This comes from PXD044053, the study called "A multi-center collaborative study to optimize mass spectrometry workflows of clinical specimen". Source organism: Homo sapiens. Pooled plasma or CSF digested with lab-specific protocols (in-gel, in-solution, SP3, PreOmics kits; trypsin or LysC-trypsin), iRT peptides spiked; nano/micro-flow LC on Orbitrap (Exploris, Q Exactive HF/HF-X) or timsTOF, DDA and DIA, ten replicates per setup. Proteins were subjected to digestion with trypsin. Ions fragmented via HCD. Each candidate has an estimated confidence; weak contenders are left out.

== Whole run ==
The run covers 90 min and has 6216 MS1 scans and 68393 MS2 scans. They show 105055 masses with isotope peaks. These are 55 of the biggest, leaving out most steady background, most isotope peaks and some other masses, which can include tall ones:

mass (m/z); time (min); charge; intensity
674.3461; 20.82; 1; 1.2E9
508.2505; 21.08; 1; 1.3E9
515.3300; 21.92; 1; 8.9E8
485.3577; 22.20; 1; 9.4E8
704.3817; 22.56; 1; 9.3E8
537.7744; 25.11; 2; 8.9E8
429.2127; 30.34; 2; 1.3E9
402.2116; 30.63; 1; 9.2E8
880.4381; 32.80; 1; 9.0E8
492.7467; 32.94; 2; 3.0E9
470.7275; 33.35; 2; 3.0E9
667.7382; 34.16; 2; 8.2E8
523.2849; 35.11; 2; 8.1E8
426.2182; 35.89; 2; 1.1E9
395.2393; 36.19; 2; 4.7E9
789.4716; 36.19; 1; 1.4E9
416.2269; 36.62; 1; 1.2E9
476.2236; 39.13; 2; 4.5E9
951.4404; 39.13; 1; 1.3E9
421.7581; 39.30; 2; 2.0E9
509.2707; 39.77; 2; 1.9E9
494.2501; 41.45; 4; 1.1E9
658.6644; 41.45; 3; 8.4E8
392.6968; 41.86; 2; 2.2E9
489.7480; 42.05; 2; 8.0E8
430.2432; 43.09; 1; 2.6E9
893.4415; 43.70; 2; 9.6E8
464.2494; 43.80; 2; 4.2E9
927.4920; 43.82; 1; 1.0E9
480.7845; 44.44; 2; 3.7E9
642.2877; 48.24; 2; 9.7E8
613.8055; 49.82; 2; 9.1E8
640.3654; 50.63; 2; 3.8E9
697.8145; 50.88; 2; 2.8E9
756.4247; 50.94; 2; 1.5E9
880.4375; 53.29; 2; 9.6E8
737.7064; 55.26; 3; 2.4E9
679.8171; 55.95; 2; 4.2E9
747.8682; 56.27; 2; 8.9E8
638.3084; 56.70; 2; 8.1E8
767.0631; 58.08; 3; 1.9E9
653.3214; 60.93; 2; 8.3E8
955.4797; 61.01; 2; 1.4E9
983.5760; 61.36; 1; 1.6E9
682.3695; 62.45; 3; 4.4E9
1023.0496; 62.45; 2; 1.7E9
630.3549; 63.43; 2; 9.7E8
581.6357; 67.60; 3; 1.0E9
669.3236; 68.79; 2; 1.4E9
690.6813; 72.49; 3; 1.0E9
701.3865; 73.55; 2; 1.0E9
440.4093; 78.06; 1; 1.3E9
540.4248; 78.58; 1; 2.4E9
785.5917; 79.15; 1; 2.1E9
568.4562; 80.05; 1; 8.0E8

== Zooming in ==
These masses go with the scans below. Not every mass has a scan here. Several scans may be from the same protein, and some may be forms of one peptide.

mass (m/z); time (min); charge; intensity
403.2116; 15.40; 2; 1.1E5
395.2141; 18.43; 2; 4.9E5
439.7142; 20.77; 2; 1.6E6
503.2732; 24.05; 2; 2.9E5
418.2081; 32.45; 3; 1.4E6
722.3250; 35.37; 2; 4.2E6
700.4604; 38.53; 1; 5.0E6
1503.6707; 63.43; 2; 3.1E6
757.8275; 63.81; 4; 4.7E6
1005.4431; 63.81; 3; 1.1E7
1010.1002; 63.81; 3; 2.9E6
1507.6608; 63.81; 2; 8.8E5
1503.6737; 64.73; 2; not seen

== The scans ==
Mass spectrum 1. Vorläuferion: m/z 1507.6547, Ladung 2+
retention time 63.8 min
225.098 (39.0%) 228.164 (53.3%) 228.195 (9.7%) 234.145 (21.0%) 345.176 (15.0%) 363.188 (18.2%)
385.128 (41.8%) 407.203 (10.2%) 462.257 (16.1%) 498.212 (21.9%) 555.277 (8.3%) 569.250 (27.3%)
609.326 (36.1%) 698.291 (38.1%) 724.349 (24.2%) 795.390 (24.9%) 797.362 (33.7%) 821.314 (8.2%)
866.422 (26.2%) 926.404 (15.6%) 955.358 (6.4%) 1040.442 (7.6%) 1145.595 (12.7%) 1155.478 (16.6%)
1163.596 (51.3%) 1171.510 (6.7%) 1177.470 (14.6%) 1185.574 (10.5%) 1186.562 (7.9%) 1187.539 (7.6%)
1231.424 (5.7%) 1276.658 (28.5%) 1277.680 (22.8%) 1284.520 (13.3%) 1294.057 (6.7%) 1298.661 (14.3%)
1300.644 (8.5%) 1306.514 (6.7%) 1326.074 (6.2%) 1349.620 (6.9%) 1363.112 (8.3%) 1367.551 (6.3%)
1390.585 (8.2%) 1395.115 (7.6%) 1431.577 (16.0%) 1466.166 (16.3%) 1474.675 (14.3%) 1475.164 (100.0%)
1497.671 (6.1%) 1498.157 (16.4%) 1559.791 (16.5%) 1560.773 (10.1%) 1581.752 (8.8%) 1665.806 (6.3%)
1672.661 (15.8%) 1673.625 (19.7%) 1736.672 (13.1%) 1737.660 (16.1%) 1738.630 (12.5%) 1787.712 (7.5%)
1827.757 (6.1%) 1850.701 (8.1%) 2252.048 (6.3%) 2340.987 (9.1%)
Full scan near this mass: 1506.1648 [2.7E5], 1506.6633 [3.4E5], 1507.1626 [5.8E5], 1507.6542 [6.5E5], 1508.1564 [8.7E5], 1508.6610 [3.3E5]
Peaks accounted for: 234.145 [y2 +SK], 363.188 [y3 +E], 462.257 [y4 +V], 609.326 [y5 +F], 724.349 [y6 +D], 795.390 [y7 +A], 866.422 [y8 +A], 1163.596 [y11 +PSL], 225.098 [b2 +SH], 385.128 [b3 +C(cam)], 498.212 [b4 +I], 569.250 [b5 +A], 698.291 [b6 +E], 797.362 [b7 +V], 926.404 [b8 +E], 1040.442 [b9 +N], 1155.478 [b10 +D], 1284.520 [b11 +E], 1738.630 [b15], 345.176 [y3-18], 1145.595 [y11-18], 1367.551 [b12-64], 1787.712 [b16-64], 555.277 [int(PSLAAD)]
Top candidate: SHC(cam)IAEVENDEM(ox)PADLPSLAADFVESK + an aluminium ion in place of three protons (+23.958 Da) (site open)
Confidence: fair
Other contenders: SHC(cam)IAEVENDEMP(ox)ADLPSLAADFVESK and an aluminium ion in place of three protons (+23.958 Da), position not fixed by the fragments [speculative]

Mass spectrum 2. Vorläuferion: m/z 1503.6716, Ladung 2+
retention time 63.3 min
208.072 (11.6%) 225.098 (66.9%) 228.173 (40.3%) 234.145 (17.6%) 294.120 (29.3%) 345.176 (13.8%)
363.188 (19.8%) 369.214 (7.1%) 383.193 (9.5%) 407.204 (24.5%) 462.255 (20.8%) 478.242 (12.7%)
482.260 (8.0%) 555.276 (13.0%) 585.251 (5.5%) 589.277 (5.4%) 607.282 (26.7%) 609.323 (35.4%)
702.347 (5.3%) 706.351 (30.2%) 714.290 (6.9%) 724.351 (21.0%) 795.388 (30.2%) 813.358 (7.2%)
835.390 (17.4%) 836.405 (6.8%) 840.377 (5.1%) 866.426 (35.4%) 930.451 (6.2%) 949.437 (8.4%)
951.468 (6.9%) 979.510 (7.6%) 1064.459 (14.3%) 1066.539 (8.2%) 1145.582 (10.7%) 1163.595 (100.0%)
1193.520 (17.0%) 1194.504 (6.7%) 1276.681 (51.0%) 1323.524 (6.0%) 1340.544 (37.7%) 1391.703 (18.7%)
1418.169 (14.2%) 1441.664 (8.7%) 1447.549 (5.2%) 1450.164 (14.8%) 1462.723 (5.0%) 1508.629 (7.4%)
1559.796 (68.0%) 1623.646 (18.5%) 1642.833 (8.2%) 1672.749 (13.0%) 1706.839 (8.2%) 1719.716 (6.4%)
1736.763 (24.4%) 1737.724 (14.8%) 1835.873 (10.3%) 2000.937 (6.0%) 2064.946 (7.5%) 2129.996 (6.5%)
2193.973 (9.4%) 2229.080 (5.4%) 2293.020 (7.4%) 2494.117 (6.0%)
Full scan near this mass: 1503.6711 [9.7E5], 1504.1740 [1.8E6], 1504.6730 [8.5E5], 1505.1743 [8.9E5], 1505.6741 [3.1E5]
Peaks accounted for: no ion series assigned
Top candidate: not identified

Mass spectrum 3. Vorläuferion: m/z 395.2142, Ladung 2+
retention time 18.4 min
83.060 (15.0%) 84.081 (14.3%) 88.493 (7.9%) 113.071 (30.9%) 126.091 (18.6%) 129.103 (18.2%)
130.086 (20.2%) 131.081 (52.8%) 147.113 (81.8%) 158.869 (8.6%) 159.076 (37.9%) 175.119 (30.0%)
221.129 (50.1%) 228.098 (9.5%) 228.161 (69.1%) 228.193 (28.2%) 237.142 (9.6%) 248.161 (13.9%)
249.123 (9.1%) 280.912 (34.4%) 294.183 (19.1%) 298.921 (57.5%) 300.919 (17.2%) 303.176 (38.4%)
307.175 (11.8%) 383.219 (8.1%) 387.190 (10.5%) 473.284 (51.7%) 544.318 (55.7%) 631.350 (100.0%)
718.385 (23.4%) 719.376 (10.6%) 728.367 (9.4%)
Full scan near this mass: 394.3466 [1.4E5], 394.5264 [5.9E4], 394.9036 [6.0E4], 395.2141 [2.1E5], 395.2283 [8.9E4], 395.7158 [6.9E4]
Peaks accounted for: 175.119 [y1 +R], 303.176 [y2 +Q], 473.284 [y3 +K(ac)], 544.318 [y4 +A], 631.350 [y5 +S], 718.385 [y6 +S], 159.076 [b2 +AS], 307.175 [y5-18^2], 228.098 [b3-18], 131.081 [a2], 126.091 [immonium K(ac)-17]
Top candidate: ASSAK(ac)QR
Confidence: good
Other contenders: nothing close

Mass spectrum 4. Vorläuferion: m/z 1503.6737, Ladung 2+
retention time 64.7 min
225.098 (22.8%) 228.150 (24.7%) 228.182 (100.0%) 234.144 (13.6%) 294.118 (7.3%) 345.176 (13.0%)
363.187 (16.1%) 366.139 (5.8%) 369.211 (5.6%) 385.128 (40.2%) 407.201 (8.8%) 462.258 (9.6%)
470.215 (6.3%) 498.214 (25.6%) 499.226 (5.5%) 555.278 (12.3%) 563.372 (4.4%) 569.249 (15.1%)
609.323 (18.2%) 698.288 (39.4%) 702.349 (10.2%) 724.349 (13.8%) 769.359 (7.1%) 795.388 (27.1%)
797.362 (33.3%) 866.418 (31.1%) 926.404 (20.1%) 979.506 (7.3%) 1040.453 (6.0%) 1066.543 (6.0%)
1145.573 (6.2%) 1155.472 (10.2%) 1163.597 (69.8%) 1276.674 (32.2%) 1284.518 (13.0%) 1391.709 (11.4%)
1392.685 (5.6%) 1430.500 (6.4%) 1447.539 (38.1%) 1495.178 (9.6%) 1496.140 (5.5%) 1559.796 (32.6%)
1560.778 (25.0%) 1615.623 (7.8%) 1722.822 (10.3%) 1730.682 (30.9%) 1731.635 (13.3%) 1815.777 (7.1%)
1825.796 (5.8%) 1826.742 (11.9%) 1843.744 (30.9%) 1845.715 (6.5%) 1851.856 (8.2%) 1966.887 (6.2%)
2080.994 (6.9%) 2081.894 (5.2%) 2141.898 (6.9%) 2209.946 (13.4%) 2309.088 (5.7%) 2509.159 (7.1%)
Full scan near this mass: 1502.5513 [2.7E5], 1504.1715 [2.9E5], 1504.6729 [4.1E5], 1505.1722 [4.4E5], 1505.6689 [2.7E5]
Peaks accounted for: 234.144 [y2 +SK], 363.187 [y3 +E], 462.258 [y4 +V], 609.323 [y5 +F], 724.349 [y6 +D], 795.388 [y7 +A], 866.418 [y8 +A], 979.506 [y9 +L], 1066.543 [y10 +S], 1163.597 [y11 +P], 1276.674 [y12 +L], 1391.709 [y13 +D], 1559.796 [y15 +PA], 1722.822 [y16 +M(diox)], 1851.856 [y17 +E], 1966.887 [y18 +D], 2209.946 [y20 +EN], 2509.159 [y23 +AEV], 225.098 [b2 +SH], 385.128 [b3 +C(cam)], 498.214 [b4 +I], 569.249 [b5 +A], 698.288 [b6 +E], 797.362 [b7 +V], 926.404 [b8 +E], 1040.453 [b9 +N], 1155.472 [b10 +D], 1284.518 [b11 +E], 1447.539 [b12 +M(diox)], 1615.623 [b14 +PA], 1730.682 [b15 +D], 1843.744 [b16 +L], 345.176 [y3-18], 1145.573 [y11-18], 1430.500 [b12-17], 1826.742 [b16-17], 470.215 [a4], 1495.178 [precursor-17^2], 369.211 [int(PSLA)], 555.278 [int(PSLAAD)]
Top candidate: SHC(cam)IAEVENDEM(diox)PADLPSLAADFVESK
Confidence: good
Other contenders: nothing close

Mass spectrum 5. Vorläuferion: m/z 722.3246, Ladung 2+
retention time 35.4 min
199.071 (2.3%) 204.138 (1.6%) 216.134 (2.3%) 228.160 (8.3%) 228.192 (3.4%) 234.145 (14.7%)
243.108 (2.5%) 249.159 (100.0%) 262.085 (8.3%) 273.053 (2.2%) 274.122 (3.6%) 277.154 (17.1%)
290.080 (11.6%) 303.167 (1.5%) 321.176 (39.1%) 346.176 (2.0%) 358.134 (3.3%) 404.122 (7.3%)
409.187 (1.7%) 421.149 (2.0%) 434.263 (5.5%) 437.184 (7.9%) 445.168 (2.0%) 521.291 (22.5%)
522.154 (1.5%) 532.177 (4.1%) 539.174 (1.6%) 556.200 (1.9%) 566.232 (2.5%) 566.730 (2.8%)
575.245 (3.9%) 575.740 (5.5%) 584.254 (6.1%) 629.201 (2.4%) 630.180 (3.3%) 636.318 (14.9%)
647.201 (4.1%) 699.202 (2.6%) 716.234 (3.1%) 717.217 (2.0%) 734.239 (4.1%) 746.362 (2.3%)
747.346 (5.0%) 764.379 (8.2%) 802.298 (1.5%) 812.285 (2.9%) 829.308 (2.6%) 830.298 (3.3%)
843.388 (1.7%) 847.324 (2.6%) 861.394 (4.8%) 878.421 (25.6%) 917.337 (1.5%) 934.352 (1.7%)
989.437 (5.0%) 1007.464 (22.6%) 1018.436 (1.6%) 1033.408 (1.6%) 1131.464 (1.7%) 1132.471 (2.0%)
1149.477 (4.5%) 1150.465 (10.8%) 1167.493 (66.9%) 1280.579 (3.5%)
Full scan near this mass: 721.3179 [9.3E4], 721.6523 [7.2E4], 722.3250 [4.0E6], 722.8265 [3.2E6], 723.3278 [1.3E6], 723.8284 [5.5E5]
Peaks accounted for: 234.145 [y2 +SK], 321.176 [y3 +S], 434.263 [y4 +I], 521.291 [y5 +S], 636.318 [y6 +D], 764.379 [y7 +Q], 878.421 [y8 +N], 1007.464 [y9 +E], 1167.493 [y10 +C(cam)], 584.254 [y10^2], 1280.579 [y11 +I], 277.154 [b2 +YI], 437.184 [b3 +C(cam)], 566.232 [b4 +E], 216.134 [y2-18], 303.167 [y3-18], 746.362 [y7-18], 747.346 [y7-17], 861.394 [y8-17], 1149.477 [y10-18], 1150.465 [y10-17], 575.245 [y10-18^2], 575.740 [y10-17^2], 249.159 [a2], 409.187 [a3], 243.108 [int(NQ)], 262.085 [int(C(cam)E-28)], 274.122 [int(IC(cam))], 290.080 [int(C(cam)E)], 358.134 [int(NQD)], 404.122 [int(C(cam)EN)], 445.168 [int(NQDS)]
Top candidate: YIC(cam)ENQDSISSK
Confidence: firm
Other contenders: nothing close

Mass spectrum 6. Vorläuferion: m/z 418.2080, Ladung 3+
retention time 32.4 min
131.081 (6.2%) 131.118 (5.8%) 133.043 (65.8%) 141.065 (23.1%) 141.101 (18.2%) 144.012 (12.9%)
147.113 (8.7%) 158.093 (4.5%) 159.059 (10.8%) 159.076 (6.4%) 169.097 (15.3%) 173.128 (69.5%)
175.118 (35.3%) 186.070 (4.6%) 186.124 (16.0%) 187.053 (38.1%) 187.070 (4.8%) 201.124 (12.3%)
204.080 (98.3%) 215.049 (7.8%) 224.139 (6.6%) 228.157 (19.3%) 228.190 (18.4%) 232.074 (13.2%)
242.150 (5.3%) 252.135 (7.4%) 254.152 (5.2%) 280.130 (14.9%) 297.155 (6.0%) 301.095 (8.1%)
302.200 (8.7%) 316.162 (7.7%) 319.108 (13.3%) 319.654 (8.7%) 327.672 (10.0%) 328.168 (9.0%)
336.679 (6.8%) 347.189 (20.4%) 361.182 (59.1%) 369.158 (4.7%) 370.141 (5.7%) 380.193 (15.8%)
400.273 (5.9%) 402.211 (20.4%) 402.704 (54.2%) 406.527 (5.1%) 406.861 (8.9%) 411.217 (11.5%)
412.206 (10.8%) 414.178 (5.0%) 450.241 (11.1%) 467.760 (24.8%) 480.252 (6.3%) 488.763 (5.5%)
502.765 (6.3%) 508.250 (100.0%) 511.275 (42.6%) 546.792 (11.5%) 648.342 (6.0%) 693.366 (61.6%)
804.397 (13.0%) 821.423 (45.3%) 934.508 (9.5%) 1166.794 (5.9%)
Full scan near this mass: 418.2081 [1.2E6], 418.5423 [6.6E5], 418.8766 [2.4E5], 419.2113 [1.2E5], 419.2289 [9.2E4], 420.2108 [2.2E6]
Peaks accounted for: 175.118 [y1 +R], 361.182 [y3 +GE], 508.250 [y4 +F], 693.366 [y5 +K(cam)], 347.189 [y5^2], 821.423 [y6 +Q], 411.217 [y6^2], 934.508 [y7 +L], 467.760 [y7^2], 511.275 [y8^2 +S], 546.792 [y9^2 +A], 232.074 [b2 +C(cam)A], 319.108 [b3 +S], 158.093 [y1-17], 804.397 [y6-17], 402.211 [y6-18^2], 402.704 [y6-17^2], 502.765 [y8-17^2], 301.095 [b3-18], 414.178 [b4-18], 133.043 [a1], 204.080 [a2], 412.206 [precursor-18^3], 131.081 [int(AS-28)], 141.065 [int(AS-18)], 159.076 [int(AS)], 173.128 [int(SL-28)], 187.070 [int(GE)], 201.124 [int(SL)], 242.150 [int(LQ)]
Top candidate: C(cam)ASLQK(cam)FGER
Confidence: tentative
Other contenders: C(cam)ASIQK(cam)FGER [tentative]

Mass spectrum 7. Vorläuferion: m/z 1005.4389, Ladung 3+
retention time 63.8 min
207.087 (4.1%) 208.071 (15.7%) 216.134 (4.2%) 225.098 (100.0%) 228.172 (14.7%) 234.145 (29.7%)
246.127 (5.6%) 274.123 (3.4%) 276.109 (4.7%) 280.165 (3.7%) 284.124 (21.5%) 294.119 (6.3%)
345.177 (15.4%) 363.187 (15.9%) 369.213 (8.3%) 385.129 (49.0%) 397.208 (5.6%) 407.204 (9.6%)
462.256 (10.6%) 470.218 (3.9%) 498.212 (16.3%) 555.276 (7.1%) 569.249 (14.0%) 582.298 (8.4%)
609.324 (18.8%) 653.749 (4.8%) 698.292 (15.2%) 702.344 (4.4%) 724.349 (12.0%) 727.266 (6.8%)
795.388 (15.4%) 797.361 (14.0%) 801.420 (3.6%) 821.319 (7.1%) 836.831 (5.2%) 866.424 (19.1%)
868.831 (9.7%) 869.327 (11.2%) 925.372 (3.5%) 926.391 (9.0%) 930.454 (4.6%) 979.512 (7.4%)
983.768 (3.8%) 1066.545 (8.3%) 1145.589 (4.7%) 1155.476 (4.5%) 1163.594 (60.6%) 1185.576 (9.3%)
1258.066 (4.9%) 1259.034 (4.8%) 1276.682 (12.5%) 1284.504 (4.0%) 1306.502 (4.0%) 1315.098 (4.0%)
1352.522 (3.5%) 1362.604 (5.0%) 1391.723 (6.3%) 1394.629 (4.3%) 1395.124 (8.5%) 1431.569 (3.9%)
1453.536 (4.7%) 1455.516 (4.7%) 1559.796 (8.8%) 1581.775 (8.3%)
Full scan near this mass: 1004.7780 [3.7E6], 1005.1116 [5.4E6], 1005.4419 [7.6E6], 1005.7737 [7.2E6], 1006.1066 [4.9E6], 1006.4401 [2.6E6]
Compared with scan 4, the neutral mass is about 7.96 Da heavier. Shared peaks include that scan's y6, y7, y8, y9, y10, y11, y12 and y15. Moved by the same mass: that scan's b12 to 1455.516.
Peaks accounted for: 234.145 [y2 +SK], 363.187 [y3 +E], 462.256 [y4 +V], 609.324 [y5 +F], 724.349 [y6 +D], 795.388 [y7 +A], 866.424 [y8 +A], 979.512 [y9 +L], 1066.545 [y10 +S], 1163.594 [y11 +P], 582.298 [y11^2], 1276.682 [y12 +L], 1559.796 [y15 +PAD], 225.098 [b2 +SH], 385.129 [b3 +C(cam)], 498.212 [b4 +I], 569.249 [b5 +A], 698.292 [b6 +E], 797.361 [b7 +V], 1455.516 [b12], 216.134 [y2-18], 345.177 [y3-18], 1145.589 [y11-18], 207.087 [b2-18], 470.218 [a4], 246.127 [int(C(cam)I-28)], 274.123 [int(C(cam)I)], 284.124 [int(PAD)], 369.213 [int(PSLA)], 397.208 [int(PADL)], 555.276 [int(PSLAAD)]
Top candidate: SHC(cam)IAEVENDEM(ox)PADLPSLAADFVESK with an aluminium ion in place of three protons (+23.958 Da) (unlocalised)
Confidence: good
Other contenders: nothing close

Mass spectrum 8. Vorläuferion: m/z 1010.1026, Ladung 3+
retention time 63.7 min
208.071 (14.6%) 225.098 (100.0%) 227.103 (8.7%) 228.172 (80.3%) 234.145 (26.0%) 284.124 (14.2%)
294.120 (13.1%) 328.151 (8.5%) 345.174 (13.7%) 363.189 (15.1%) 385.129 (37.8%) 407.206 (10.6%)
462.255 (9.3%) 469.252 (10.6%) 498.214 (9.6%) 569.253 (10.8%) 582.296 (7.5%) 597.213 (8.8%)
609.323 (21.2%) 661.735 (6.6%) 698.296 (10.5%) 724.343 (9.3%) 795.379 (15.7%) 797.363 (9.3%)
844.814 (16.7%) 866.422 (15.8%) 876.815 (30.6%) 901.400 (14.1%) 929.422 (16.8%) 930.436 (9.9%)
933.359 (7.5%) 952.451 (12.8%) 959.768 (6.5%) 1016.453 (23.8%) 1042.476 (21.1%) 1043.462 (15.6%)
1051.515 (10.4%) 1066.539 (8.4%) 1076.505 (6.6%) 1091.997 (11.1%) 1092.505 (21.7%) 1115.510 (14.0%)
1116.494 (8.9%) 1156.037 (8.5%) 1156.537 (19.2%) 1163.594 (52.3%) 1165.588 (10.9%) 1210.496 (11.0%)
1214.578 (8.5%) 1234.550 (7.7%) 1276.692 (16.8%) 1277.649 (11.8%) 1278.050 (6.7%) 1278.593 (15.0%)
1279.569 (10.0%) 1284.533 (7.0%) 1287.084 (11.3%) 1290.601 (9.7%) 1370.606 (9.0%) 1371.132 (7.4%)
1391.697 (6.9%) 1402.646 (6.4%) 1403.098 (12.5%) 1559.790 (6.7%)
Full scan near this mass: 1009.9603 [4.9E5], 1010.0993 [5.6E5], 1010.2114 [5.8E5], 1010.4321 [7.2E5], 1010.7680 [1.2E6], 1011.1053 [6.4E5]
Compared with scan 7, this peptide measures about 13.99 Da heavier. Shared peaks include that scan's y6, y7, y8, y10, y11, y11^2, y12 and y15.
Peaks accounted for: 234.145 [y2 +SK], 363.189 [y3 +E], 462.255 [y4 +V], 609.323 [y5 +F], 724.343 [y6 +D], 795.379 [y7 +A], 866.422 [y8 +A], 1066.539 [y10 +SL], 1163.594 [y11 +P], 582.296 [y11^2], 1276.692 [y12 +L], 1391.697 [y13 +D], 1559.790 [y15 +PA], 1116.494 [y20^2], 225.098 [b2 +SH], 385.129 [b3 +C(cam)], 498.214 [b4 +I], 569.253 [b5 +A], 698.296 [b6 +E], 797.363 [b7 +V], 597.213 [b10^2 +E(k)ND], 661.735 [b11^2 +E], 876.815 [b15^2], 933.359 [b16^2 +L], 1210.496 [b22^2], 345.174 [y3-18], 284.124 [int(PAD)]
Top candidate: SHC(cam)IAEVENDEM(ox)PADLPSLAADFVESK with a potassium ion in place of a proton (+37.956 Da); the site is not settled
Confidence: good
Other contenders: nothing close

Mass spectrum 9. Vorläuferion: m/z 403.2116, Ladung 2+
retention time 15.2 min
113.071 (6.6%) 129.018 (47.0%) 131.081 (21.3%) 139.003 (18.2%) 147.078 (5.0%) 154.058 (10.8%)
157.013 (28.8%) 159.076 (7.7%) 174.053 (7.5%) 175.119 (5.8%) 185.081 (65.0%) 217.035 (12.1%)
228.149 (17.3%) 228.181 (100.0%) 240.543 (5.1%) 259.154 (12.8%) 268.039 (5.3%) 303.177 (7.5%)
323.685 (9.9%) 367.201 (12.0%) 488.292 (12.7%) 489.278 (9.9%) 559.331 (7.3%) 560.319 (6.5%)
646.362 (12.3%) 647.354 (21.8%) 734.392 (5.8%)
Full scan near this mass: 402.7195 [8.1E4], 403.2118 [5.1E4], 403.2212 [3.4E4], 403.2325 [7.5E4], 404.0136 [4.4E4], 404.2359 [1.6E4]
Relative to scan 3, the neutral mass is about 15.99 Da heavier. Shared peaks include that scan's b2, y1 and y2. Moved by the same mass: scan 3's y3 to 489.278, y4 to 560.319, y5 to 647.354, y6 to 734.392.
Peaks accounted for: 175.119 [y1 +R], 303.177 [y2 +Q], 489.278 [y3 +K(cm)], 560.319 [y4 +A], 647.354 [y5 +S], 734.392 [y6 +S], 159.076 [b2 +AS], 131.081 [a2]
Top candidate: ASSAK(cm)QR
Confidence: fair
Other contenders: nothing close

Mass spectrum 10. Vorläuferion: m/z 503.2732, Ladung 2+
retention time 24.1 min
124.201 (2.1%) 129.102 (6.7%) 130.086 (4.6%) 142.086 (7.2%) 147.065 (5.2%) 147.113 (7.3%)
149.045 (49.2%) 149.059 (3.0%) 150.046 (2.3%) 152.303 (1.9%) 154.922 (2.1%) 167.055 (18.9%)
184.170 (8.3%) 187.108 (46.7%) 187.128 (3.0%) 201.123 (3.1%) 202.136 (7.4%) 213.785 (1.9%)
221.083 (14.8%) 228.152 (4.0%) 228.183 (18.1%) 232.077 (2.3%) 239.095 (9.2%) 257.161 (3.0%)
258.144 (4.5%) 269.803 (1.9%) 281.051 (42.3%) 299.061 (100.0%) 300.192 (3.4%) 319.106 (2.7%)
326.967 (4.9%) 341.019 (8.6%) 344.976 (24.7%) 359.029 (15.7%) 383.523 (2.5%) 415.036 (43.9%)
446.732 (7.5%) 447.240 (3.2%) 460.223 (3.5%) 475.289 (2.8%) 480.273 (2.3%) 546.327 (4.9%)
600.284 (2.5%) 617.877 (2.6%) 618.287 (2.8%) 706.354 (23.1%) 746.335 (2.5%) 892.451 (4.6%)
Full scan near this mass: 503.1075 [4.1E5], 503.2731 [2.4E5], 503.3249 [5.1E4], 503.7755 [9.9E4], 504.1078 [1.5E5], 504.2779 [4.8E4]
Peaks accounted for: 147.113 [y1 +K], 475.289 [y4 +SLQ], 546.327 [y5 +A], 706.354 [y6 +C(cam)], 892.451 [y7 +K(cm)], 446.732 [y7^2], 300.192 [b2 +LK(cm)], 460.223 [b3 +C(cam)], 618.287 [b5 +AS], 129.102 [y1-18], 130.086 [y1-17], 257.161 [y2-18], 258.144 [y2-17], 600.284 [b5-18]
Top candidate: LK(cm)C(cam)ASLQK
Confidence: tentative
Other contenders: nothing close

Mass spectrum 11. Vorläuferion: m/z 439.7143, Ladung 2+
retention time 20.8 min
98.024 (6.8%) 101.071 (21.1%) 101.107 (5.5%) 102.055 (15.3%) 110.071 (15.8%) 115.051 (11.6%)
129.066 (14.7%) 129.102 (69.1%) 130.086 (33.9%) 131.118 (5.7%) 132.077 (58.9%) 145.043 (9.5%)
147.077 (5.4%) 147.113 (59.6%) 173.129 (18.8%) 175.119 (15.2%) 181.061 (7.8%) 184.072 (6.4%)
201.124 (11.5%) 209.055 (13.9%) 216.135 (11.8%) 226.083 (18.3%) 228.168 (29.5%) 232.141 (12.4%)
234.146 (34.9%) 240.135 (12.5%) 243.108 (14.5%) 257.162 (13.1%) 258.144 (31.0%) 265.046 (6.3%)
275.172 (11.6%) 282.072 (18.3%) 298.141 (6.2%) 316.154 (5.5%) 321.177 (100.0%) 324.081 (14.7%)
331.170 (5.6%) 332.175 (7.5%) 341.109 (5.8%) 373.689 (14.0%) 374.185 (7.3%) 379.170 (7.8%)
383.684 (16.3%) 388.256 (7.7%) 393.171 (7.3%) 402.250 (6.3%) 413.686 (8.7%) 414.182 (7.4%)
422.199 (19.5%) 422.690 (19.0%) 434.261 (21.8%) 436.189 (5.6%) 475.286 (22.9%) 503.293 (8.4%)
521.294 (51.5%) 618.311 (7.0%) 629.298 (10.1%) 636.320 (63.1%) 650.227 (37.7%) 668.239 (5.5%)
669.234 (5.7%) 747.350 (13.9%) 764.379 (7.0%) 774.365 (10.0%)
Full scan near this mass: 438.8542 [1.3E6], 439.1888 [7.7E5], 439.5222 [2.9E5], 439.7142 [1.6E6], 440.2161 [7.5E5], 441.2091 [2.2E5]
Compared with scan 5, the neutral mass is about 565.22 Da lighter. The peaks in common include scan 5's y2, y3, y4, y5, y6 and y7.
Peaks accounted for: 147.113 [y1 +K], 234.146 [y2 +S], 321.177 [y3 +S], 434.261 [y4 +I], 521.294 [y5 +S], 636.320 [y6 +D], 764.379 [y7 +Q], 243.108 [b2 +NQ], 129.102 [y1-18], 130.086 [y1-17], 216.135 [y2-18], 618.311 [y6-18], 747.350 [y7-17], 373.689 [y7-18^2], 226.083 [b2-17], 341.109 [b3-17], 173.129 [int(SI-28)], 201.124 [int(SI)], 101.071 [immonium Q], 101.107 [immonium K]
Top candidate: NQDSISSK
Confidence: firm
Other contenders: nothing close

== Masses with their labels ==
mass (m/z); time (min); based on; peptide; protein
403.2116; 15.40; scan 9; ASSAK(cm)QR (uncertain); ALB, if the peptide is right
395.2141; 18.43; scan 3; ASSAK(ac)QR; ALB
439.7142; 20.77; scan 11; NQDSISSK; ALB
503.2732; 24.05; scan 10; LK(cm)C(cam)ASLQK (only a guess); ALB, if the peptide is right
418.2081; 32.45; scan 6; C(cam)ASLQK(cam)FGER (I or L uncertain); ALB
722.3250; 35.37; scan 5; YIC(cam)ENQDSISSK; ALB
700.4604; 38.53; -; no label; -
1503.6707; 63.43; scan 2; no label; -
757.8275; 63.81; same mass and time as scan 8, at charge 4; SHC(cam)IAEVENDEM(ox)PADLPSLAADFVESK and a potassium ion in place of a proton (+37.956 Da), position not fixed by the fragments; ALB
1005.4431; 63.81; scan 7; SHC(cam)IAEVENDEM(ox)PADLPSLAADFVESK and an aluminium ion in place of three protons (+23.958 Da), position not fixed by the fragments; ALB
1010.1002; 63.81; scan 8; SHC(cam)IAEVENDEM(ox)PADLPSLAADFVESK, carrying a potassium ion in place of a proton (+37.956 Da) at an undetermined site; ALB
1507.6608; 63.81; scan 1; SHC(cam)IAEVENDEM(ox)PADLPSLAADFVESK + an aluminium ion in place of three protons (+23.958 Da) (site open) (site uncertain); ALB
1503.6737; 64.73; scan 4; SHC(cam)IAEVENDEM(diox)PADLPSLAADFVESK; ALB

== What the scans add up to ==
- Scans 1, 3, 4, 5, 6, 7, 8 and 11: 5 peptides of Albumin (ALB, P02768). These scans cover residues 215-221, 224-233, 287-298 and 311-337 of its 609 residues. Scans 9 and 10 may belong here too.